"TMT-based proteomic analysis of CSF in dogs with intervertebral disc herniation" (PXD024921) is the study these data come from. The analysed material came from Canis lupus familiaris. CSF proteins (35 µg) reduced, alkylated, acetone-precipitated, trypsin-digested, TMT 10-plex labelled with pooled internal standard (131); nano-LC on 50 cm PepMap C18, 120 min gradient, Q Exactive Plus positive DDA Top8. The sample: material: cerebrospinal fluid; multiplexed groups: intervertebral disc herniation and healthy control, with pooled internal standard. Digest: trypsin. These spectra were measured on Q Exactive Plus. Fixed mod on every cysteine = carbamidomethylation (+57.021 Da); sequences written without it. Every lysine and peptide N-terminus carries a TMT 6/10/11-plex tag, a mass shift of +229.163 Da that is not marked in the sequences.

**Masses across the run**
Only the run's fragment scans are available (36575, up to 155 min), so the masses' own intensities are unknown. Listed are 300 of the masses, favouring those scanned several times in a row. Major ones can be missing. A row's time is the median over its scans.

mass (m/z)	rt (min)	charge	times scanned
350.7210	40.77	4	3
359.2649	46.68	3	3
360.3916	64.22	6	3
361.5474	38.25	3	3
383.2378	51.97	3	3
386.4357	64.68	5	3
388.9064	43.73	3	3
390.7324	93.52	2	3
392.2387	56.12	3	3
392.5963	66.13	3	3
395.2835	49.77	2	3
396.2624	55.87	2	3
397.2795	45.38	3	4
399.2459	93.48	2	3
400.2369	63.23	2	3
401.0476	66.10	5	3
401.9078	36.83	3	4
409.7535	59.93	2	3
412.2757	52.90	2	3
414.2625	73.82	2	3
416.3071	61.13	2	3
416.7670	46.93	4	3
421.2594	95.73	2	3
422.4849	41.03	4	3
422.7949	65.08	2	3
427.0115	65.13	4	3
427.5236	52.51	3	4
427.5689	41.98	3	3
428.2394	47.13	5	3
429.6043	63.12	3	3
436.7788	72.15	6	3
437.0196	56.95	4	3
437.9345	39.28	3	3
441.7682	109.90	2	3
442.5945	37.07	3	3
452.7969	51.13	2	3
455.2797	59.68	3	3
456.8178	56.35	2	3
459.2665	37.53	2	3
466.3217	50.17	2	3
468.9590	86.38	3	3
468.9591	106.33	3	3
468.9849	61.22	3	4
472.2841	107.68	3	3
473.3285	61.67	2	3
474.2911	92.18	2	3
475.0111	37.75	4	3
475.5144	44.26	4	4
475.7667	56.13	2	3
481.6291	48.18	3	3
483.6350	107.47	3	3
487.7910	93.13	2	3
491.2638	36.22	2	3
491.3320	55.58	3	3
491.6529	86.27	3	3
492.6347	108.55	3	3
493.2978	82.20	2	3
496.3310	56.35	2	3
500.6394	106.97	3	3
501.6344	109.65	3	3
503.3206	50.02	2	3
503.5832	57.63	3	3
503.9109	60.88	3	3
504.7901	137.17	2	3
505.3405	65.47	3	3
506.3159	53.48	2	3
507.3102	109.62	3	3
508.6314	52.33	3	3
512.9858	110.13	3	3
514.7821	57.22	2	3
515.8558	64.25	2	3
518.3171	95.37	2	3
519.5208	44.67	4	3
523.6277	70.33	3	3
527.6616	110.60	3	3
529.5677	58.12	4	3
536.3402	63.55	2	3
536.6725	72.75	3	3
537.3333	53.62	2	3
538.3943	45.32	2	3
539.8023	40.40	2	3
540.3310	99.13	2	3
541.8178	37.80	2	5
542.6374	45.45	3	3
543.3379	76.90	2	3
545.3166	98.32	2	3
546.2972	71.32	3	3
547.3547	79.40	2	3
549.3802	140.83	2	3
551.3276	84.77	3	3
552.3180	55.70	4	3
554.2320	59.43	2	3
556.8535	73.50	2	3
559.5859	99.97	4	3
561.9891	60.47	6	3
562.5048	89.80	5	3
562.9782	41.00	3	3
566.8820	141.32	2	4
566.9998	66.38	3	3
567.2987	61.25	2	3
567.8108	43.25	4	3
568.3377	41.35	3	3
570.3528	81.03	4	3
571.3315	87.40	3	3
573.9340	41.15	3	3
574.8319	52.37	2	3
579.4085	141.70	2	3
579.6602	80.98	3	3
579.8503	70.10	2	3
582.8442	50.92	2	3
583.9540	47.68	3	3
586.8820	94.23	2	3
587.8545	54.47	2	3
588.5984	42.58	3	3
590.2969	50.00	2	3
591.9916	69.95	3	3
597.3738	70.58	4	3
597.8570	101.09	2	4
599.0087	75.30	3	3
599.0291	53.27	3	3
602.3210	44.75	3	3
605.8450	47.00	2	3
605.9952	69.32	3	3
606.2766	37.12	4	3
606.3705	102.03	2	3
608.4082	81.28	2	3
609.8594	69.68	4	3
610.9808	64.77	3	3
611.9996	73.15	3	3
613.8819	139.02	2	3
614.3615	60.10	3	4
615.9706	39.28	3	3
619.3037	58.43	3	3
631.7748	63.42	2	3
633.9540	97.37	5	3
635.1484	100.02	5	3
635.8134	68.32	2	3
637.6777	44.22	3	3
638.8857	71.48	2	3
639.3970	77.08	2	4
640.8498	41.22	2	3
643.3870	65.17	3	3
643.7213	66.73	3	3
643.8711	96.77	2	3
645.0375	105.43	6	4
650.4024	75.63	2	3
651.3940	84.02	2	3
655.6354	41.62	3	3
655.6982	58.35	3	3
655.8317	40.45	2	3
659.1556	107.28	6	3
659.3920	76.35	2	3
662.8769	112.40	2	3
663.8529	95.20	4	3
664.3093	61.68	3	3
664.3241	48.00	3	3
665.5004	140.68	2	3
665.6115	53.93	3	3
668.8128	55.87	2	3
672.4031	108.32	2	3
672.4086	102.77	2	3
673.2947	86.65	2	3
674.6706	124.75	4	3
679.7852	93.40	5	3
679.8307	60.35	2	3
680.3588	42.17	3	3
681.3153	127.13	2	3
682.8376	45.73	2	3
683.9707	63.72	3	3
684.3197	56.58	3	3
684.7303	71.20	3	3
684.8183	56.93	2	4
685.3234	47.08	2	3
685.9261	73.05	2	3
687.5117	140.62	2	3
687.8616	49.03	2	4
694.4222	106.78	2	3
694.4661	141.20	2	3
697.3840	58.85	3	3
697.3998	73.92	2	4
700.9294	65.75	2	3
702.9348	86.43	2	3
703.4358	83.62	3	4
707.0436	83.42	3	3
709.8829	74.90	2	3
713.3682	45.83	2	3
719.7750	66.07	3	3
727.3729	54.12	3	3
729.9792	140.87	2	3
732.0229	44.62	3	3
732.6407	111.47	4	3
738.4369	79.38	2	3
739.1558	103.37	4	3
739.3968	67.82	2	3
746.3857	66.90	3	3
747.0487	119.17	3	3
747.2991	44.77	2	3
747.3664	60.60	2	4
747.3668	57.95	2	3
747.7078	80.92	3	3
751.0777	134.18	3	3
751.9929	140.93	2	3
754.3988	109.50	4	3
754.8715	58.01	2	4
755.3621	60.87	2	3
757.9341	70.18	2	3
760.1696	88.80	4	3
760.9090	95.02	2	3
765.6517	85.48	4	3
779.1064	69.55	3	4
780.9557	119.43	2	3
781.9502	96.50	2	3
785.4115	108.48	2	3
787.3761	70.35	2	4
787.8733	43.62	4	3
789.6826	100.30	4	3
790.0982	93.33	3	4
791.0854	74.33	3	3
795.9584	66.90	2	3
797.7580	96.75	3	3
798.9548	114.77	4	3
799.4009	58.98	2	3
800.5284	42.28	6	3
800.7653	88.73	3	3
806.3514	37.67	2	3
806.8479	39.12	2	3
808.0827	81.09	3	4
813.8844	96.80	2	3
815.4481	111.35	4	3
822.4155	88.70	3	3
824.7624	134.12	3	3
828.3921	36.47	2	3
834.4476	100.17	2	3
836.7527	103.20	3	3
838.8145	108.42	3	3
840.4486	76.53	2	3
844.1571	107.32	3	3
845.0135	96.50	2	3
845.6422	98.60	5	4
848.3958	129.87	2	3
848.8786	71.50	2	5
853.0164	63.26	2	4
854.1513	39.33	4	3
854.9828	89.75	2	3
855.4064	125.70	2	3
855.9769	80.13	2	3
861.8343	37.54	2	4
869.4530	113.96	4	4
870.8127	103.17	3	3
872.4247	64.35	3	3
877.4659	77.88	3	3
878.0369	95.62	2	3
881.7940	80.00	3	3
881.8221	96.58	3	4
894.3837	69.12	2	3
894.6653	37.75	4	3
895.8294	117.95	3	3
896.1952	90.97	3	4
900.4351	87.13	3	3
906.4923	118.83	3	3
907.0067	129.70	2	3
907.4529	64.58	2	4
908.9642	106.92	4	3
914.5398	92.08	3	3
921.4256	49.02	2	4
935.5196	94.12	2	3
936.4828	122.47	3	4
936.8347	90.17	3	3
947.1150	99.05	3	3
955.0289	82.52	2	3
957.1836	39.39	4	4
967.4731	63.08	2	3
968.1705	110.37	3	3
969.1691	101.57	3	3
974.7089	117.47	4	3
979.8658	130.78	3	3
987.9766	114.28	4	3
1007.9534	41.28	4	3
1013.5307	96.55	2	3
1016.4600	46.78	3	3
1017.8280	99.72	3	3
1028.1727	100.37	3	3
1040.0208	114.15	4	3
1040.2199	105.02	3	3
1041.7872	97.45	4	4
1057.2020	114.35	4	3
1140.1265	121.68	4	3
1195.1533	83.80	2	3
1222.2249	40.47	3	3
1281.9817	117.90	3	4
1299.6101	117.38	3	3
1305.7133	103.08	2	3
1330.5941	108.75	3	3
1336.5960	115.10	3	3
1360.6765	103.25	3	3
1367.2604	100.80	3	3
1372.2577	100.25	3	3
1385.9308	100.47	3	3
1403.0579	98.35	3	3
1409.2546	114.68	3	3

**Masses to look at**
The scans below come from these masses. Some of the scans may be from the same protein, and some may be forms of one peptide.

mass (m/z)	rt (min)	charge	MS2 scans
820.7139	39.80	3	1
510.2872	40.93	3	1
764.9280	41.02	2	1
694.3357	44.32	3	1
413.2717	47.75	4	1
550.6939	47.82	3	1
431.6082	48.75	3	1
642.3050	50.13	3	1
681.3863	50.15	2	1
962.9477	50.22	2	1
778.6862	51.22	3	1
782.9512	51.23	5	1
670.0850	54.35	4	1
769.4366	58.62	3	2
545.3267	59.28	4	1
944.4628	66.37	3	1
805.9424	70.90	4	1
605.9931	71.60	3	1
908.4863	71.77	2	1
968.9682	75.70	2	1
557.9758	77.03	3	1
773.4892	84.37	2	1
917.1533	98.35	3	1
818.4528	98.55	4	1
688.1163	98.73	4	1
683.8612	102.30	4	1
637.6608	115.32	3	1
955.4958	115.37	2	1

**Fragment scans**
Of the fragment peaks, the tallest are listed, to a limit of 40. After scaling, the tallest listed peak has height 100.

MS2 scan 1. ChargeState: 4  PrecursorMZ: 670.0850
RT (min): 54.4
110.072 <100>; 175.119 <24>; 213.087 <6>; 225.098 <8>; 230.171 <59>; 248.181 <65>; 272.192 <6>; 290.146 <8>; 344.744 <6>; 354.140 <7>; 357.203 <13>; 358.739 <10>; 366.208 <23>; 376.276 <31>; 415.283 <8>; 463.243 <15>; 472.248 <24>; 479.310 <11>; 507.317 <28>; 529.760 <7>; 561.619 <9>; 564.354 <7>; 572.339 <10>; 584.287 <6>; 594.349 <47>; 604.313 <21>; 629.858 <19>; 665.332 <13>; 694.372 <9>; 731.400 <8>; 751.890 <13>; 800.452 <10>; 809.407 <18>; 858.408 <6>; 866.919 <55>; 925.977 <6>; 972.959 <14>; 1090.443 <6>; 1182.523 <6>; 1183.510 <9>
Labelled peaks: y1 = 376.276, y2 = 507.317, y3 = 594.349, y4 = 731.400, y4^2 = 366.208, y6^2 = 472.248, y7^2 = 529.760, b2^2 = 358.739, b3^2 = 415.283, b4^2 = 479.310, b6^2 = 572.339, b7^2 = 629.858, b8^2 = 694.372, b9^2 = 751.890, b10^2 = 809.407, b11^2 = 866.919, b13^2 = 972.959, y4-H2O^2 = 357.203, y6-H2O^2 = 463.243, b11-NH3^2 = 858.408, p-NH3^4 = 665.332, int(DP) = 213.087, int(HS) = 225.098, imm(H) = 110.072, tag ion = 230.171
Match: KELQGEDEDDDPDHSMK at M+2 (very high, 99%)
Protein: Chromogranin-A (CHGA, A0A8I3PJT2)

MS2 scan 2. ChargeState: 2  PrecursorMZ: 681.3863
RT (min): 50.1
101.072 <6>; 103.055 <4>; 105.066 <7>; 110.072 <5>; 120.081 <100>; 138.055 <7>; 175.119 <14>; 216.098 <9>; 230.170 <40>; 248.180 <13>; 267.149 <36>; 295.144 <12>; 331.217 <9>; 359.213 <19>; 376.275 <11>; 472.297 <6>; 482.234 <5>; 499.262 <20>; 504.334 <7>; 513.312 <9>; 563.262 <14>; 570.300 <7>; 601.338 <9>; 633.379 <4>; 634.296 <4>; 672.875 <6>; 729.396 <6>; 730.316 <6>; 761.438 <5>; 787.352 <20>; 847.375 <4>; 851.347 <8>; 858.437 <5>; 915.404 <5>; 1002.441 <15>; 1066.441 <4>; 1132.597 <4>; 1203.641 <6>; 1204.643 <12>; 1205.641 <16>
Labelled peaks: y1 = 376.275, y2 = 504.334, y3 = 633.379, y4 = 761.438, b1 = 359.213, b2 = 472.297, b3 = 601.338, b4 = 729.396, b5 = 858.437, a1 = 331.217, p-NH3^2 = 672.875, imm(Q) = 101.072, tag ion = 230.170
Match: ELEQEQK (very high, 99%)
Protein: Chromogranin-A (CHGA, A0A8I3PJT2)

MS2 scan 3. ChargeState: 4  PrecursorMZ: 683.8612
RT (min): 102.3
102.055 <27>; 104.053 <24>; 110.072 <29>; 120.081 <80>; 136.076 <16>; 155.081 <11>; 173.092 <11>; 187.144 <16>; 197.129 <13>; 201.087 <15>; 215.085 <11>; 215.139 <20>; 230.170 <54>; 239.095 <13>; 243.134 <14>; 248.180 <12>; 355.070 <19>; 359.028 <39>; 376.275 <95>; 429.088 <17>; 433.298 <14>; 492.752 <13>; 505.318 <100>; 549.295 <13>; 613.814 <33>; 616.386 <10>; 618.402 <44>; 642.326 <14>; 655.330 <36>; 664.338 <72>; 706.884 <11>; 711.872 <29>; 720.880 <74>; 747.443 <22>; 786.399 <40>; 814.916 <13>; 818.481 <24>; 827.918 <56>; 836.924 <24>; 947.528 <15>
Labelled peaks: y1 = 376.275, y2 = 505.318, y3 = 618.402, y4 = 747.443, y5 = 818.481, y6 = 947.528, b6^2 = 492.752, b7^2 = 549.295, b8^2 = 613.814, b9^2 = 664.338, b10^2 = 720.880, b11^2 = 786.399, b12^2 = 836.924, b9-H2O^2 = 655.330, b10-H2O^2 = 711.872, b12-H2O^2 = 827.918, int(EA-CO) = 173.092, int(TL-CO) = 187.144, int(TL-H2O) = 197.129, int(EA) = 201.087, int(TL) = 215.139, int(EL) = 243.134, imm(E) = 102.055, imm(M) = 104.053, tag ion = 230.170
Match: RPEDQELETLMTIEAELEK (high, 90%)
Protein: Chromogranin-A (CHGA, A0A8I3PJT2)

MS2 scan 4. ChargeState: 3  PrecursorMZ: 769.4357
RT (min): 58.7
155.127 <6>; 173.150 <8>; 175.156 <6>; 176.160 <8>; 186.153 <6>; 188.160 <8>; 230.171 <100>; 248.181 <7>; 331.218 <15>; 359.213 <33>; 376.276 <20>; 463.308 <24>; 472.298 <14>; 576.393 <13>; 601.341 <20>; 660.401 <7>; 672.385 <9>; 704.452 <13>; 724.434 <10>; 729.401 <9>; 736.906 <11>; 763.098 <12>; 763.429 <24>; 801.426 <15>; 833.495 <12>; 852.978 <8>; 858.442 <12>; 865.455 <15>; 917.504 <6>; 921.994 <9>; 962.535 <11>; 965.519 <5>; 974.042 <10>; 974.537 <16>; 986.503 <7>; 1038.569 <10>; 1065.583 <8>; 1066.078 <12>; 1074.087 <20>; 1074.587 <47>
Labelled peaks: y1 = 376.276, y2 = 463.308, y3 = 576.393, y4 = 704.452, y5 = 833.495, y6 = 962.535, y7^2 = 660.401, y8^2 = 724.434, y10^2 = 852.978, y11^2 = 917.504, y12^2 = 974.042, b1 = 359.213, b2 = 472.298, b3 = 601.341, b4 = 729.401, b5 = 858.442, b6 = 986.503, b7^2 = 672.385, b8^2 = 736.906, b9^2 = 801.426, b10^2 = 865.455, b11^2 = 921.994, b12^2 = 965.519, a1 = 331.218, p-H2O^3 = 763.098, p-NH3^3 = 763.429, tag ion = 230.171, y12^2 M+1 = 974.537
Match: ELEQEQKEEQLSK at M+1 (very high, 99%)
Protein: Chromogranin-A (CHGA, A0A8I3PJT2)

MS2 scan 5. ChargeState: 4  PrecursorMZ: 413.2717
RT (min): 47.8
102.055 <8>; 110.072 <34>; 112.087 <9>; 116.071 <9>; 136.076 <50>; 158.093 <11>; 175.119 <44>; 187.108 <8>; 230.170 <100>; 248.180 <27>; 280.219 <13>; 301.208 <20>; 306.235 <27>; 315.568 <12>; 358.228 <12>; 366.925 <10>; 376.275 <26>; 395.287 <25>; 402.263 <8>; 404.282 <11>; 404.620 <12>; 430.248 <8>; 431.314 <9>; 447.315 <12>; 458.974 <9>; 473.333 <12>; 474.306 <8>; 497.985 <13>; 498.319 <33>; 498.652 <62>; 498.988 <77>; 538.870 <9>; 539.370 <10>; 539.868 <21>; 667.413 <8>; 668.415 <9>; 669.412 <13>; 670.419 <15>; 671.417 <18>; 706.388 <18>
Labelled peaks: y1 = 175.119, y6 = 706.388, b2^3 = 315.568, b4^3 = 366.925, b5^3 = 404.620, b6^3 = 458.974, y1-NH3 = 158.093, imm(R-NH3) = 112.087, imm(Y) = 136.076, tag ion = 230.170
Match: KKPGIYTR (very high, 99%)
Protein: Complement factor D (CFD, A0A8C0S7R6)

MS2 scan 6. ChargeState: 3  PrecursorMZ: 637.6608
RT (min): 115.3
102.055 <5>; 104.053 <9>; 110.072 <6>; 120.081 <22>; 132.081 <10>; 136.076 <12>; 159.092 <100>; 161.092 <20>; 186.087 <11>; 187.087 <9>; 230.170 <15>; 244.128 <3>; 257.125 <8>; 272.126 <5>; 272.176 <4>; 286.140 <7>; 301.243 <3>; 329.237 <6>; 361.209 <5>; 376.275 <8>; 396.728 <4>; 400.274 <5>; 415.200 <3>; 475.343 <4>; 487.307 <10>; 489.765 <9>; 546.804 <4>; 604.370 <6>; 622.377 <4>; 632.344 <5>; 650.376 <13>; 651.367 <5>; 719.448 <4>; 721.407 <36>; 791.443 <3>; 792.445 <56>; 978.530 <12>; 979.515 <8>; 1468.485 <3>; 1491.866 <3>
Labelled peaks: y2 = 161.092, b1 = 329.237, b2 = 400.274, b3 = 487.307, b4 = 650.376, b5 = 721.407, b6 = 792.445, b7 = 978.530, a1 = 301.243, a4 = 622.377, int(AGG) = 186.087, int(AGGA) = 257.125, int(DGV) = 272.126, int(IDG) = 286.140, int(WID) = 415.200, imm(M) = 104.053, imm(Y) = 136.076, imm(W) = 159.092, tag ion = 230.170
Match: VASYAAWIDGVMAGGAAA at M+1 (high, 90%)
Protein: Complement factor D (CFD, A0A8C0S7R6)

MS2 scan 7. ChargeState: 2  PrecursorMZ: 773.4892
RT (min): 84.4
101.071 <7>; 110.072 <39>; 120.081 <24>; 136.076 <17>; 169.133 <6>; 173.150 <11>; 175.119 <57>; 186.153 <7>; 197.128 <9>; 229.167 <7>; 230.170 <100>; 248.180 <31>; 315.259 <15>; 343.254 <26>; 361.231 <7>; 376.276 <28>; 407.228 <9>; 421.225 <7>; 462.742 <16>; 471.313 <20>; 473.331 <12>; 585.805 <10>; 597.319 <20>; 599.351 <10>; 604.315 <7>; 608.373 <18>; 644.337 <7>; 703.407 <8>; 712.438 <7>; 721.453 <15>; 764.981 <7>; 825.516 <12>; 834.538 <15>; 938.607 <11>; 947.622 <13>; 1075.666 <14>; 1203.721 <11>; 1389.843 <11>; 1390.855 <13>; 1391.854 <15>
Labelled peaks: y1 = 175.119, y5 = 599.351, y6 = 712.438, y7 = 825.516, y8 = 938.607, y9 = 1075.666, y10 = 1203.721, b1 = 343.254, b2 = 471.313, b3 = 608.373, b4 = 721.453, b5 = 834.538, b6 = 947.622, a1 = 315.259, p-NH3^2 = 764.981, int(PV-CO) = 169.133, int(PV) = 197.128, imm(Q) = 101.071, imm(H) = 110.072, tag ion = 230.170
Match: LQHLILPVLDR (very high, 99%)
Protein: Complement factor D (CFD, A0A8C0S7R6)

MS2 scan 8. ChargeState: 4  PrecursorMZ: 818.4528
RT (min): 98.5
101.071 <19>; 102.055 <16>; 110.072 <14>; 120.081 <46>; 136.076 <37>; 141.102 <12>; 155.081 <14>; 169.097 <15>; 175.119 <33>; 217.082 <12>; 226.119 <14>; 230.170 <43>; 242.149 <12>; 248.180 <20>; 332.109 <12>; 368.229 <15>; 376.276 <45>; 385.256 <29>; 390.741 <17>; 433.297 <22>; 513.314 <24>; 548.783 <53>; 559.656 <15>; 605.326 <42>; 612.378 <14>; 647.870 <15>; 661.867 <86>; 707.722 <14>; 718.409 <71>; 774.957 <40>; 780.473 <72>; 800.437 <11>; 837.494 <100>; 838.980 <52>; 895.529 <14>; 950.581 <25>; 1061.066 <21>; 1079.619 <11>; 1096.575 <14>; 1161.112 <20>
Labelled peaks: y1 = 175.119, y3 = 385.256, y4 = 513.314, y5 = 612.378, y7 = 780.473, y7^2 = 390.741, y8 = 837.494, y9 = 950.581, y10 = 1079.619, b7^2 = 548.783, b8^2 = 605.326, b9^2 = 661.867, b10^2 = 718.409, b11^2 = 774.957, b12^2 = 838.980, b12^3 = 559.656, b13^2 = 895.529, b16^2 = 1061.066, b16^3 = 707.722, b18^2 = 1161.112, y3-NH3 = 368.229, b2-H2O^2 = 242.149, int(PA-CO) = 141.102, int(GP) = 155.081, int(PA) = 169.097, int(DT) = 217.082, int(QP) = 226.119, int(SED) = 332.109, imm(Q) = 101.071, imm(E) = 102.055, imm(H) = 110.072, tag ion = 230.170
Match: RDTIEHDLLLLQLSEDAELGPAVQPLR (very high, 99%)
Protein: Complement factor D (CFD, A0A8C0S7R6)

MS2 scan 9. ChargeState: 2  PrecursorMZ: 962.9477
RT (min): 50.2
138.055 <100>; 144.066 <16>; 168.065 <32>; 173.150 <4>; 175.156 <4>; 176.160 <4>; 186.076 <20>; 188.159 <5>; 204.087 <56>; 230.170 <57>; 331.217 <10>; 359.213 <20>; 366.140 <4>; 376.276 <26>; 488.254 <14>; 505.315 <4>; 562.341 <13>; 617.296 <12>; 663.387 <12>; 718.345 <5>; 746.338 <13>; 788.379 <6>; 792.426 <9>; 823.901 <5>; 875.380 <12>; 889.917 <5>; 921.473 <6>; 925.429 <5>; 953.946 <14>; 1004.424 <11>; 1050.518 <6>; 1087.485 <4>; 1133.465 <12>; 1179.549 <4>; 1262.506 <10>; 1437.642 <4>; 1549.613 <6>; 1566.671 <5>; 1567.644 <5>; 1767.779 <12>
Labelled peaks: y1 = 376.276, y2 = 505.315, y3 = 562.341, y4 = 663.387, y5 = 792.426, y6 = 921.473, y7 = 1050.518, y8 = 1179.549, y10 = 1437.642, y11 = 1566.671, b1 = 359.213, b2 = 488.254, b3 = 617.296, b4 = 746.338, b5 = 875.380, b6 = 1004.424, b7 = 1133.465, b8 = 1262.506, b11 = 1549.613, a1 = 331.217, a4 = 718.345, p-H2O^2 = 953.946, tag ion = 230.170
Match: EEEEEEEETGEK (very high, 99%)
Protein: Chromogranin-A (CHGA, A0A8I3PJT2)

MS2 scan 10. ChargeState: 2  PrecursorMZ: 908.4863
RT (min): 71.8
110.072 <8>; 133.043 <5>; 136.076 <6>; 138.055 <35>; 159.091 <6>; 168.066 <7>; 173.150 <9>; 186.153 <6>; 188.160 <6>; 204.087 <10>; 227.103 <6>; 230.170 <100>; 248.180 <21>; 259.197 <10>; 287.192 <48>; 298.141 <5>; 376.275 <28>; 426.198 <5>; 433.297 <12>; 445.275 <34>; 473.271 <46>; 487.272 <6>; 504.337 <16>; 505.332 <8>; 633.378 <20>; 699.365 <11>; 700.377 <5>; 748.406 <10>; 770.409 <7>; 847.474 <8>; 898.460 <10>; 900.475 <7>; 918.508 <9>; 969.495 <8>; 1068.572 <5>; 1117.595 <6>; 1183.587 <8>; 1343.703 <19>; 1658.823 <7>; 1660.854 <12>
Labelled peaks: y1 = 376.275, y2 = 433.297, y3 = 504.337, y4 = 633.378, y5 = 748.406, y6 = 847.474, y7 = 918.508, y9 = 1117.595, y11 = 1343.703, b1 = 287.192, b2 = 473.271, b4 = 699.365, b5 = 770.409, b6 = 898.460, b7 = 969.495, b8 = 1068.572, b9 = 1183.587, a1 = 259.197, a2 = 445.275, int(PE) = 227.103, int(PEA) = 298.141, int(PEAQ) = 426.198, imm(W) = 159.091, tag ion = 230.170
Match: GWPEAQAVDEAGK (very high, 99%)
Protein: Chromogranin-A (CHGA, A0A8I3PJT2)

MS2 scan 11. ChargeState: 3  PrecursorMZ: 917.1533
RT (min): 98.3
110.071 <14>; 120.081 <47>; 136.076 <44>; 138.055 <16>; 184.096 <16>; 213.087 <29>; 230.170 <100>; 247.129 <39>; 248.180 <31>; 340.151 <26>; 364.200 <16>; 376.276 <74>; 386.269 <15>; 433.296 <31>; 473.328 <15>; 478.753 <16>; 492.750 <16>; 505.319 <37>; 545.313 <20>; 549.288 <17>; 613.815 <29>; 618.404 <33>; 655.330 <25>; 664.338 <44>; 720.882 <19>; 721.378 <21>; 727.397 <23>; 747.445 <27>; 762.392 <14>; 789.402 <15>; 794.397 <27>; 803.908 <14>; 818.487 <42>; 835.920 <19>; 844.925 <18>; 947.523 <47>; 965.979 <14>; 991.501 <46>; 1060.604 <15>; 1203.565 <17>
Labelled peaks: y1 = 376.276, y2 = 505.319, y3 = 618.404, y4 = 747.445, y5 = 818.487, y6 = 947.523, y7 = 1060.604, b1 = 386.269, b4 = 727.397, b4^2 = 364.200, b6^2 = 492.750, b7^2 = 549.288, b8^2 = 613.815, b9^2 = 664.338, b10^2 = 720.882, b11^2 = 794.397, b12^2 = 844.925, b14^2 = 965.979, b9-H2O^2 = 655.330, b12-H2O^2 = 835.920, tag ion = 230.170, b10^2 M+1 = 721.378
Match: RPEDQELETLM[Oxidation]TIEAELEK at M+1 (very high, 99%)
Protein: Chromogranin-A (CHGA, A0A8I3PJT2)

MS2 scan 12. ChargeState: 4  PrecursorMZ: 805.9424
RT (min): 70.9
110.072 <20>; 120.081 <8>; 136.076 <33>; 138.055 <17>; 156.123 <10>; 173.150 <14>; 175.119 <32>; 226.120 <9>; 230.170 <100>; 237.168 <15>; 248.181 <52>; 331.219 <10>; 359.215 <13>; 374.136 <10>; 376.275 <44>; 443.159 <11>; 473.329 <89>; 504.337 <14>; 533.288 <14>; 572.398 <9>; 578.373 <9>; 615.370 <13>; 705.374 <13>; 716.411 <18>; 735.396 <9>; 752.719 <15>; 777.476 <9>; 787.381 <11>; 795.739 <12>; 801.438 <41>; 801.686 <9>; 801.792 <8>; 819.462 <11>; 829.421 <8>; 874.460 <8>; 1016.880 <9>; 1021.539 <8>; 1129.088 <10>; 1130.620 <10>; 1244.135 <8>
Labelled peaks: y1 = 376.275, y3 = 504.337, y5 = 819.462, b1 = 359.215, y4-H2O = 615.370, a1 = 331.219, p-NH3^4 = 801.686, tag ion = 230.170
Match: ELEQEQKEEQLSKDWEGAK (high, 90%)
Protein: Chromogranin-A (CHGA, A0A8I3PJT2)

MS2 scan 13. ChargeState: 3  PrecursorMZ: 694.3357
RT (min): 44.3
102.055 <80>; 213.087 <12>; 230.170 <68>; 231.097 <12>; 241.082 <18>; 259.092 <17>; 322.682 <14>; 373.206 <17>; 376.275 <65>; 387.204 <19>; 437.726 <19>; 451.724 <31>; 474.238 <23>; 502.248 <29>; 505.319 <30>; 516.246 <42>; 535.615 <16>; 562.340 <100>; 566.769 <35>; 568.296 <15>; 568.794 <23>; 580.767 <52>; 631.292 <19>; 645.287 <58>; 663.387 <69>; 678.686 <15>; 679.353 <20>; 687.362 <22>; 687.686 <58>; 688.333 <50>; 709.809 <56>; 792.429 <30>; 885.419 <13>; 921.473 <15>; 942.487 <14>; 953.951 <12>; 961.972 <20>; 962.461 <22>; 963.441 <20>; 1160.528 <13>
Relative to scan 9, the neutral mass is about 156.10 Da heavier. Shared peaks include scan 9's y1, y2, y3, y4, y5 and y6. Moved by the same mass: that scan's b6 to 1160.528 (b7 here).
Labelled peaks: y1 = 376.275, y2 = 505.319, y3 = 562.340, y4 = 663.387, y5 = 792.429, y6 = 921.473, b3^2 = 322.682, b4^2 = 387.204, b5^2 = 451.724, b6^2 = 516.246, b7 = 1160.528, b7^2 = 580.767, b8^2 = 645.287, b9^2 = 709.809, b5-NH3 = 885.419, p-H2O^3 = 688.333, int(ET-H2O) = 213.087, int(ET) = 231.097, int(EE-H2O) = 241.082, int(EE) = 259.092, imm(E) = 102.055, tag ion = 230.170
Match: REEEEEEEETGEK (very high, 99%)
Protein: Chromogranin-A (CHGA, A0A8I3PJT2)

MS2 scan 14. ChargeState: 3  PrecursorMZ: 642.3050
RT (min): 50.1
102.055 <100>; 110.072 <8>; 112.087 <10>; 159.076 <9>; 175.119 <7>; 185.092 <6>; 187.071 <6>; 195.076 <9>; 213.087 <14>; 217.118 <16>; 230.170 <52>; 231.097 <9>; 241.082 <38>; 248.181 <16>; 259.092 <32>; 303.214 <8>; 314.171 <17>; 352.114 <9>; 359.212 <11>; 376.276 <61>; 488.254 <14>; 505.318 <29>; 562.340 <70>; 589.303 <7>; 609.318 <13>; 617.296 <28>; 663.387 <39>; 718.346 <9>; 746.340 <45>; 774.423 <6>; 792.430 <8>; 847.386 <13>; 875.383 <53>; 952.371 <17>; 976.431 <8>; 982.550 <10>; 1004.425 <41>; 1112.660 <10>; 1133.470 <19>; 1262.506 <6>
Same neutral mass as scan 9, at another charge and at about the same time. Shared peaks include that scan's b6, b7, b8, y1, y2, y3, y4 and y5.
Labelled peaks: y1 = 376.276, y2 = 505.318, y3 = 562.340, y4 = 663.387, y5 = 792.430, b1 = 359.212, b2 = 488.254, b3 = 617.296, b4 = 746.340, b5 = 875.383, b6 = 1004.425, b7 = 1133.470, b8 = 1262.506, y5-H2O = 774.423, a3 = 589.303, a4 = 718.346, a5 = 847.386, a6 = 976.431, int(TG) = 159.076, int(GE) = 187.071, int(ET-H2O) = 213.087, int(ET) = 231.097, int(EE-H2O) = 241.082, int(EE) = 259.092, imm(E) = 102.055, tag ion = 230.170
Match: EEEEEEEETGEK (very high, 99%)
Protein: Chromogranin-A (CHGA, A0A8I3PJT2)

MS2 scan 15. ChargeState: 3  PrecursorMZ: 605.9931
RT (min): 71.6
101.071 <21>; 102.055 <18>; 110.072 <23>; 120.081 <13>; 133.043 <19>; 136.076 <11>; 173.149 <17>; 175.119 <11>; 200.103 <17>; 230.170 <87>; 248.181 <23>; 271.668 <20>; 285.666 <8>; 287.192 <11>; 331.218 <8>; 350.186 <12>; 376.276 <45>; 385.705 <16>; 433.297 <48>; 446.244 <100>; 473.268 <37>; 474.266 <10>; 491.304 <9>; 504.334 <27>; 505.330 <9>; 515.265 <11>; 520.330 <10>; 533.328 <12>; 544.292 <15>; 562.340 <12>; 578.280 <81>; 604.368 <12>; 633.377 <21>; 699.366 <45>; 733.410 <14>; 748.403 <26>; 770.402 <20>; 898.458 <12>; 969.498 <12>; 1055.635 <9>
The same neutral mass as scan 10, in a different charge state and at about the same time. Shared peaks include scan 10's b5, b6, b7, y1, y2, y3, y4 and y5.
Labelled peaks: y1 = 376.276, y2 = 433.297, y3 = 504.334, y4 = 633.377, y5 = 748.403, b1 = 287.192, b2 = 473.268, b4 = 699.366, b5 = 770.402, b6 = 898.458, b7 = 969.498, imm(Q) = 101.071, imm(E) = 102.055, tag ion = 230.170
Match: GWPEAQAVDEAGK (very high, 99%)
Protein: Chromogranin-A (CHGA, A0A8I3PJT2)

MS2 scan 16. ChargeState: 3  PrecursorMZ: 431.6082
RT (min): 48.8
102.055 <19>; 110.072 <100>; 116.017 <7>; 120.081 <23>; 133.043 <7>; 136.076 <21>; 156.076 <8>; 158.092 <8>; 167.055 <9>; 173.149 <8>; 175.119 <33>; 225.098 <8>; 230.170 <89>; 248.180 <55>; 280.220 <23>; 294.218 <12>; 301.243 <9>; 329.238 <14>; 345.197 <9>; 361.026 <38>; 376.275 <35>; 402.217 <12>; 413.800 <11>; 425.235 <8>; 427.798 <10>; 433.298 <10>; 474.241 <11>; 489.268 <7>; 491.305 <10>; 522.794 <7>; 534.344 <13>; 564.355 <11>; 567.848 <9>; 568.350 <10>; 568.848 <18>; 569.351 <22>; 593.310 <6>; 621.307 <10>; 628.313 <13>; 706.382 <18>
Labelled peaks: y1 = 175.119, y6 = 706.382, b1^2 = 294.218, b4^2 = 427.798, y1-NH3 = 158.092, imm(Y) = 136.076, tag ion = 230.170
Match: KPGIYTR (high, 90%)
Protein: Complement factor D (CFD, A0A8C0S7R6)

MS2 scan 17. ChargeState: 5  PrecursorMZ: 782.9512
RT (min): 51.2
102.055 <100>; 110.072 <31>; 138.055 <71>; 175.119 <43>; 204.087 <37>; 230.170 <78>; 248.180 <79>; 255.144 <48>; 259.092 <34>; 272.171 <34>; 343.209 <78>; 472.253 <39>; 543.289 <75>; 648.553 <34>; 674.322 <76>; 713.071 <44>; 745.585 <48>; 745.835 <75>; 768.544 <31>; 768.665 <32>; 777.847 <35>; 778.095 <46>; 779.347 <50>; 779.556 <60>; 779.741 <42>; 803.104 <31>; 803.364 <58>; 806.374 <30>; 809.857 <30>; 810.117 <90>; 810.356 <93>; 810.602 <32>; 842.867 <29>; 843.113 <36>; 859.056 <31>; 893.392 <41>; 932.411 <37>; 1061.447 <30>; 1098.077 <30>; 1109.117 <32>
Labelled peaks: y1 = 175.119, y2 = 272.171, y3 = 343.209, y4 = 472.253, y5 = 543.289, y6 = 674.322, y7 = 803.364, y8 = 932.411, y9 = 1061.447, y2-NH3 = 255.144, p-NH3^5 = 779.347, imm(E) = 102.055, imm(H) = 110.072, tag ion = 230.170
Match: EARPPEGEGEREHSRQEEEEEEEEEMAEAPR at M+1 (high, 90%)
Protein: Chromogranin-A (CHGA, A0A8I3PJT2)

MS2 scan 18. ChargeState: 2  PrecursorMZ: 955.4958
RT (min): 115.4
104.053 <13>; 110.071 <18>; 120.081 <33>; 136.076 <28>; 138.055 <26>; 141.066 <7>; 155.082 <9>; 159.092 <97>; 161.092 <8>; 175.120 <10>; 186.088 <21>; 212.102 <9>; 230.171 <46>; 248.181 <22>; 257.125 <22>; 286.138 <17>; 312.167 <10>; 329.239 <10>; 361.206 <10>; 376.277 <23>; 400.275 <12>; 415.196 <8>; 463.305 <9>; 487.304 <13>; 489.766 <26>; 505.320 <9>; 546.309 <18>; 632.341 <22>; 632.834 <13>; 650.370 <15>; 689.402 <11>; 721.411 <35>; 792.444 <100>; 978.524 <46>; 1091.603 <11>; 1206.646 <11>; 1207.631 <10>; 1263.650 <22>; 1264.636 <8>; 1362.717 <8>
Labelled peaks: y2 = 161.092, b1 = 329.239, b2 = 400.275, b3 = 487.304, b4 = 650.370, b5 = 721.411, b6 = 792.444, b7 = 978.524, b8 = 1091.603, b9 = 1206.646, b10 = 1263.650, b11 = 1362.717, int(AGG) = 186.088, int(AGGA) = 257.125, int(IDG) = 286.138, int(WID) = 415.196, imm(M) = 104.053, imm(Y) = 136.076, imm(W) = 159.092, tag ion = 230.171
Match: VASYAAWIDGVMAGGAAA (high, 90%)
Protein: Complement factor D (CFD, A0A8C0S7R6)

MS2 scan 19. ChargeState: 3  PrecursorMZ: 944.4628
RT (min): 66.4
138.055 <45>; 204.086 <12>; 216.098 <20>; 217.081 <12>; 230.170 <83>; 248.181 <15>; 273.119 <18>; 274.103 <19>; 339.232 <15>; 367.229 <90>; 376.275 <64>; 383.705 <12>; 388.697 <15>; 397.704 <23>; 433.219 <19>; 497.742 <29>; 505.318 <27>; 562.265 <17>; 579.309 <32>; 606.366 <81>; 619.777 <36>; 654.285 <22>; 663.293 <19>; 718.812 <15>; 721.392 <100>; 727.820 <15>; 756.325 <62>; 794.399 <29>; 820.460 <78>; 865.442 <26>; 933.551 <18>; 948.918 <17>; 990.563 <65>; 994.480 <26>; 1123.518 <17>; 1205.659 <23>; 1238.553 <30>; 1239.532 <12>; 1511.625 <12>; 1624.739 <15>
Labelled peaks: y1 = 376.275, y2 = 505.318, y3 = 606.366, y4 = 721.392, y5 = 820.460, y6 = 933.551, y7 = 990.563, y9 = 1205.659, b1 = 367.229, b3 = 579.309, b5 = 794.399, b5^2 = 397.704, b6 = 865.442, b6^2 = 433.219, b7 = 994.480, b7^2 = 497.742, b8 = 1123.518, b8^2 = 562.265, b9 = 1238.553, b9^2 = 619.777, b10^2 = 663.293, b11^2 = 727.820, b12^2 = 756.325, b13 = 1624.739, b16^2 = 948.918, b5-H2O^2 = 388.697, b10-H2O^2 = 654.285, b11-H2O^2 = 718.812, a1 = 339.232, int(SQ) = 216.098, int(SE) = 217.081, int(SQG) = 273.119, int(SEG) = 274.103, tag ion = 230.170
Match: HPDSQAEEDSEGLSQGLVDTEK at M+2 (very high, 99%)
Protein: Chromogranin-A (CHGA, A0A8I3PJT2)

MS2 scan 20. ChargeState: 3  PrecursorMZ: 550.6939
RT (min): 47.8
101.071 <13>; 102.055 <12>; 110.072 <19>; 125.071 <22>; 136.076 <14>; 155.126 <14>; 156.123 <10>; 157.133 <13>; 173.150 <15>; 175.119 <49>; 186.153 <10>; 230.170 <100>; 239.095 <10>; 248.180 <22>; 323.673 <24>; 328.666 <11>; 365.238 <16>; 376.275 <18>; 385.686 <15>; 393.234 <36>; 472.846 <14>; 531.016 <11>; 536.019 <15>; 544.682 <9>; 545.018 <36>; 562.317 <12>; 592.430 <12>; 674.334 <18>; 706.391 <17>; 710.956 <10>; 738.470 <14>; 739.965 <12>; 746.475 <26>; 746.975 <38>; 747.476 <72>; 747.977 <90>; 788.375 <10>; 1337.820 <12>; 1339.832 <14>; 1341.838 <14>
Relative to scan 16, the neutral mass is about 357.26 Da heavier. Shared peaks include scan 16's y1 and y6. Moved by the same mass, divided by the ion's charge: that scan's b1^2 to 472.846 (b2^2 here).
Labelled peaks: y1 = 175.119, y6 = 706.391, b2^2 = 472.846, b7^2 = 738.470, p-H2O^3 = 544.682, p-NH3^3 = 545.018, imm(Y) = 136.076, tag ion = 230.170
Match: KKPGIYTR (high, 85%)
Protein: Complement factor D (CFD, A0A8C0S7R6)

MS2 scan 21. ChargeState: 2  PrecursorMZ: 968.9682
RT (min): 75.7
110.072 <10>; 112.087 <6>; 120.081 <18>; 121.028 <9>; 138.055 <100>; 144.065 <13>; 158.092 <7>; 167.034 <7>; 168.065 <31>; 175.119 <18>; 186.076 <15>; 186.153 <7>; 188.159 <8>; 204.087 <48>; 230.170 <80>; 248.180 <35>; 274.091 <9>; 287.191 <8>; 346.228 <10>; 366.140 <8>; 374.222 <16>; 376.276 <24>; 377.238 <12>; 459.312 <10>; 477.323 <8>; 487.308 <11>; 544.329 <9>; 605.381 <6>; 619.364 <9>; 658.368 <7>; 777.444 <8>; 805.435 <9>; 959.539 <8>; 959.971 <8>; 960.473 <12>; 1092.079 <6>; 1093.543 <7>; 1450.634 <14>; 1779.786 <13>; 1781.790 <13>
Labelled peaks: y1 = 175.119, y16 = 1450.634, b1 = 287.191, b2 = 374.222, b3 = 487.308, b4 = 544.329, b6 = 658.368, b7 = 805.435, b11 = 1093.543, y1-NH3 = 158.092, a2 = 346.228, a3 = 459.312, a7 = 777.444, p-H2O^2 = 959.971, imm(R-NH3) = 112.087, imm(F) = 120.081, tag ion = 230.170, p-H2O^2 M+1 = 960.473
Match: GSLGGGFSSGGFSGGSFSR (low, 60%); or GSIGGGFSSGGFSGGSFSR (very low, 25%)
Mass alone cannot separate the I and L versions.
Protein: Keratin, type I cytoskeletal 10 (KRT10, P13645, Homo sapiens) (or a close relative), a common contaminant

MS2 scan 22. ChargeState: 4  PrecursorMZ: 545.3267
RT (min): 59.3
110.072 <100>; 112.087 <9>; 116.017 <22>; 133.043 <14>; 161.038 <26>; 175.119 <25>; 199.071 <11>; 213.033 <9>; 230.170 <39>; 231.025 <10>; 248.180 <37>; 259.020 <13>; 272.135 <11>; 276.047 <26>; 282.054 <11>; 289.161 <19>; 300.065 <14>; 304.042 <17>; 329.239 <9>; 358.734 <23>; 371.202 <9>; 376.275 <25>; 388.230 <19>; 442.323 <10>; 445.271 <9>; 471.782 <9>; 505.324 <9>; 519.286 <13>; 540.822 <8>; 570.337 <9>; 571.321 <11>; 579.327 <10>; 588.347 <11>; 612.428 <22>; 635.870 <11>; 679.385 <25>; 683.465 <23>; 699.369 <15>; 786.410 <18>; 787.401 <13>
Labelled peaks: y1 = 175.119, y4^2 = 358.734, y6^2 = 471.782, y8^2 = 579.327, y9^2 = 635.870, y10^2 = 679.385, b1 = 329.239, b2 = 442.323, b4 = 612.428, b5 = 683.465, p-NH3^4 = 540.822, imm(H) = 110.072, imm(R-NH3) = 112.087, tag ion = 230.170
Match: VLLGAHSLSQPEPSKR at M+1 (very high, 99%)
Protein: Complement factor D (CFD, A0A8C0S7R6)

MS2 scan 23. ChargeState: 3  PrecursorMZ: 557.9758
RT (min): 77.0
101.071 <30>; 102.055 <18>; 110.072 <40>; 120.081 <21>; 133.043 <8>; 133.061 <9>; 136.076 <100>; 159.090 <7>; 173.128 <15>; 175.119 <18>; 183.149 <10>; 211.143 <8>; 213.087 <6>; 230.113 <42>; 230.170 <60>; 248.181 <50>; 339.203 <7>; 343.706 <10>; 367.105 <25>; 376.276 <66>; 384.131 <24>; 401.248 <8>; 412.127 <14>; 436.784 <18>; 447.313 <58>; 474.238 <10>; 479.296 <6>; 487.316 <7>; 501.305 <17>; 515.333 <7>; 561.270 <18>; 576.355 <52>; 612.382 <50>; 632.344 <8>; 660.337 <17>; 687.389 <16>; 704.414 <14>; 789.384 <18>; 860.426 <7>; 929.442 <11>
Labelled peaks: y1 = 175.119, y4 = 515.333, y5 = 612.382, b2 = 474.238, b3 = 561.270, b4 = 660.337, b5 = 789.384, b6 = 860.426, b7-H2O = 929.442, a4 = 632.344, imm(Q) = 101.071, imm(E) = 102.055, tag ion = 230.170
Match: EDSVEASLPLQVR (very high, 99%)
Protein: Chromogranin-A (CHGA, A0A8I3PJT2)

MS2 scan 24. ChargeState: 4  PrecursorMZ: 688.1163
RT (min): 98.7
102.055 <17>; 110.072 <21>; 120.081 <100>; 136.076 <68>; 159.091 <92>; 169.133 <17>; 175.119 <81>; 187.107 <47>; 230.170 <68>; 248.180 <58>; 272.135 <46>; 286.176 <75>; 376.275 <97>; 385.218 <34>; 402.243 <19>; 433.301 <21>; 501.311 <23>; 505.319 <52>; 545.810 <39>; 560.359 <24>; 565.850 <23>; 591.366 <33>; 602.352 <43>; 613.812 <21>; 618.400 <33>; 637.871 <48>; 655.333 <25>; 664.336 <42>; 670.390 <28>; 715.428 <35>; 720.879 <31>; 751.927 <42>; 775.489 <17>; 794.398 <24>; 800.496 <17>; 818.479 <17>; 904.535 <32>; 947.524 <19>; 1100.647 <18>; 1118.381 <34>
Labelled peaks: y1 = 376.275, y2 = 505.319, y3 = 618.400, y5 = 818.479, y6 = 947.524, b8^2 = 613.812, b9^2 = 664.336, b10^2 = 720.879, b11^2 = 794.398, b9-H2O^2 = 655.333, imm(E) = 102.055, tag ion = 230.170
Match: RPEDQELETLM[Oxidation]TIEAELEK at M+1 (very high, 99%)
Protein: Chromogranin-A (CHGA, A0A8I3PJT2)

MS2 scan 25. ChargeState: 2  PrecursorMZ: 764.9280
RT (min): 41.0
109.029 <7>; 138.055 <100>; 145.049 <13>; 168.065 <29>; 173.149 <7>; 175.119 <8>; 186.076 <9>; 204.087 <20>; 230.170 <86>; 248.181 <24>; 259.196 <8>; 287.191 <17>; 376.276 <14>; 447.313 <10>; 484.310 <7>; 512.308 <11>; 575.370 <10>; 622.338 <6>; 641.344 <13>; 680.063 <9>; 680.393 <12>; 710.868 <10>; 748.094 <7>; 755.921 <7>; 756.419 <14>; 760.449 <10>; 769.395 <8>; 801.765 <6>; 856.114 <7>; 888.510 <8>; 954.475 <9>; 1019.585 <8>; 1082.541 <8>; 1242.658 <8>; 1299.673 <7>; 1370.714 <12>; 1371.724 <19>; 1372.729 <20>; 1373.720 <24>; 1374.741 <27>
Labelled peaks: y1 = 376.276, y2 = 447.313, y3 = 575.370, y5 = 760.449, y6 = 888.510, y10 = 1242.658, b1 = 287.191, b4 = 512.308, b5 = 641.344, b6 = 769.395, b8 = 954.475, b9 = 1082.541, a1 = 259.196, a4 = 484.310, p-H2O^2 = 755.921, p-NH3^2 = 756.419, tag ion = 230.170
Match: GPGAEQGQQAK (very high, 99%)
Protein: Chromogranin-A (CHGA, A0A8I3PJT2)

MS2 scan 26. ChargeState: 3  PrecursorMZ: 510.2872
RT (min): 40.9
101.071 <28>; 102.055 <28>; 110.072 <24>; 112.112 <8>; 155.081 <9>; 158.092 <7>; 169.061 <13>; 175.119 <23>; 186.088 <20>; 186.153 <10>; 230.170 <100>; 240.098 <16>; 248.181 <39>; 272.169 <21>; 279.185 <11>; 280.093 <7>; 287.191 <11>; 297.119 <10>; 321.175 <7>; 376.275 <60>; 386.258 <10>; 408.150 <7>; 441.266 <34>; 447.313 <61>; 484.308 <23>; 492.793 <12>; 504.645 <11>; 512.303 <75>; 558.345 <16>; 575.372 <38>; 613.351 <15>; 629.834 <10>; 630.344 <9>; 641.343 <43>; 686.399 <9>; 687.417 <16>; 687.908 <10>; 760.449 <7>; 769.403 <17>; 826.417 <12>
The same neutral mass as scan 25, at another charge and at about the same time. Recurring here: that scan's b1, b4, b5, b6, y1, y2, y3 and y5.
Labelled peaks: y1 = 376.275, y2 = 447.313, y3 = 575.372, y5 = 760.449, b1 = 287.191, b3 = 441.266, b4 = 512.303, b5 = 641.343, b6 = 769.403, b7 = 826.417, y3-NH3 = 558.345, y4-NH3 = 686.399, a4 = 484.308, a5 = 613.351, int(PG) = 155.081, int(QG-CO) = 158.092, int(QG) = 186.088, imm(Q) = 101.071, imm(E) = 102.055, tag ion = 230.170
Match: GPGAEQGQQAK (very high, 99%)
Protein: Chromogranin-A (CHGA, A0A8I3PJT2)

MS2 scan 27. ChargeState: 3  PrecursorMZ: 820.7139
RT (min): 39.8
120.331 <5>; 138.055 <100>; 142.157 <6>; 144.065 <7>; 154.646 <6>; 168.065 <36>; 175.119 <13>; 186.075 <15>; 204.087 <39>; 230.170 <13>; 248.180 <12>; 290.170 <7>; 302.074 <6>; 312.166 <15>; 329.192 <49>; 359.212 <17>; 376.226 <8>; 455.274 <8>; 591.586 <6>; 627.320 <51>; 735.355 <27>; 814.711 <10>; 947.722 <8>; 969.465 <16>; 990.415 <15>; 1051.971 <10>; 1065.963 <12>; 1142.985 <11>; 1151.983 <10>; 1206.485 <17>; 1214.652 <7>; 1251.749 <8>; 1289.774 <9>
Labelled peaks: y1 = 175.119, y3 = 329.192, y9 = 969.465, y12^2 = 627.320, y14^2 = 735.355, b1 = 359.212, b7 = 990.415, b9 = 1206.485, b18^2 = 1065.963, y3-NH3 = 312.166, p-NH3^3 = 814.711, tag ion = 230.170
Match: ETENDGDTDGARPQASQEPGR at M+1 (high, 90%)
Protein: Chromogranin-A (CHGA, A0A8I3PJT2)

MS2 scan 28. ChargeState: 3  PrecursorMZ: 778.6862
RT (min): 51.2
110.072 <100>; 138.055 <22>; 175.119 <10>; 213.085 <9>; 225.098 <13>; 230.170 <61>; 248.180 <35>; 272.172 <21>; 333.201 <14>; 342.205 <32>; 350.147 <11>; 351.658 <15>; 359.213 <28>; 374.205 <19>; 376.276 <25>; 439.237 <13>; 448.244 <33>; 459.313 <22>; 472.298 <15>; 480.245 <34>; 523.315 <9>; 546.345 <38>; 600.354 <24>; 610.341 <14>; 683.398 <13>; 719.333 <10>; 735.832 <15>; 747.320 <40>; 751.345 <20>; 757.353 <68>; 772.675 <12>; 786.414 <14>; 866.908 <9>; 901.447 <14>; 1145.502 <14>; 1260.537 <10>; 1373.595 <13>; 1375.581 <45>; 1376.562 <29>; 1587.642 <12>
Labelled peaks: y1 = 376.276, y2 = 523.315, y3 = 610.341, y4^2 = 374.205, y6^2 = 480.245, b1 = 359.213, b2 = 472.298, b3 = 600.354, b5 = 786.414, b6 = 901.447, b8 = 1145.502, b9 = 1260.537, b10 = 1375.581, b12 = 1587.642, y2-CH4SO = 459.313, y3-CH4SO = 546.345, y4-CH4SO^2 = 342.205, y6-CH4SO^2 = 448.244, p-CH4SO^3 = 757.353, p-H2O^3 = 772.675, int(DP) = 213.085, int(HS) = 225.098, int(PDH) = 350.147, imm(H) = 110.072, tag ion = 230.170
Match: ELQGEDEDDDPDHSM[Oxidation]K (very high, 99%)
Protein: Chromogranin-A (CHGA, A0A8I3PJT2)

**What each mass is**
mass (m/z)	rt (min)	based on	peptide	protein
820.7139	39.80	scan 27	ETENDGDTDGARPQASQEPGR at M+1	CHGA
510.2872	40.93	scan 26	GPGAEQGQQAK	CHGA
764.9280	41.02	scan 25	GPGAEQGQQAK	CHGA
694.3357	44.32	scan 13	REEEEEEEETGEK	CHGA
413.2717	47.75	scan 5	KKPGIYTR	CFD
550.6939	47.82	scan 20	KKPGIYTR	CFD
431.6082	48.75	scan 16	KPGIYTR	CFD
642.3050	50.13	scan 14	EEEEEEEETGEK	CHGA
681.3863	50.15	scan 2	ELEQEQK	CHGA
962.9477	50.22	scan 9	EEEEEEEETGEK	CHGA
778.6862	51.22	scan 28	ELQGEDEDDDPDHSM[Oxidation]K	CHGA
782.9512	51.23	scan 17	EARPPEGEGEREHSRQEEEEEEEEEMAEAPR at M+1	CHGA
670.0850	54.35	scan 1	KELQGEDEDDDPDHSMK at M+2	CHGA
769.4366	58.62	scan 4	ELEQEQKEEQLSK at M+1	CHGA
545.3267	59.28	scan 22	VLLGAHSLSQPEPSKR at M+1	CFD
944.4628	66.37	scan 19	HPDSQAEEDSEGLSQGLVDTEK at M+2	CHGA
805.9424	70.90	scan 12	ELEQEQKEEQLSKDWEGAK	CHGA
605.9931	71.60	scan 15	GWPEAQAVDEAGK	CHGA
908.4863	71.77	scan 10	GWPEAQAVDEAGK	CHGA
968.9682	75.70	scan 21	GSLGGGFSSGGFSGGSFSR (I or L uncertain)	KRT10 of Homo sapiens (or a close relative), a contaminant
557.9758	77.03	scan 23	EDSVEASLPLQVR	CHGA
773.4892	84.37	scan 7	LQHLILPVLDR	CFD
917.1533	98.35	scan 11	RPEDQELETLM[Oxidation]TIEAELEK at M+1	CHGA
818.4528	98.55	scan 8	RDTIEHDLLLLQLSEDAELGPAVQPLR	CFD
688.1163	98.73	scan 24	RPEDQELETLM[Oxidation]TIEAELEK at M+1	CHGA
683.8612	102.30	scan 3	RPEDQELETLMTIEAELEK	CHGA
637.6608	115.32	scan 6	VASYAAWIDGVMAGGAAA at M+1	CFD
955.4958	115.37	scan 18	VASYAAWIDGVMAGGAAA	CFD

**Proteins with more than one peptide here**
- Scans 1, 2, 3, 4, 9, 10, 11, 12, 13, 14, 15, 17, 19, 23, 24, 25, 26, 27 and 28: 14 peptides of Chromogranin-A (CHGA, A0A8I3PJT2). These scans cover residues 364-384, 414-459, 485-497, 502-532, 542-560, 575-591, 618-630 and 646-664 of its 675 residues.
- Scans 5, 6, 7, 8, 16, 18, 20 and 22: 6 peptides of Complement factor D (CFD, A0A8C0S7R6). These scans cover residues 240-255, 270-296, 328-338 and 395-420 of its 420 residues.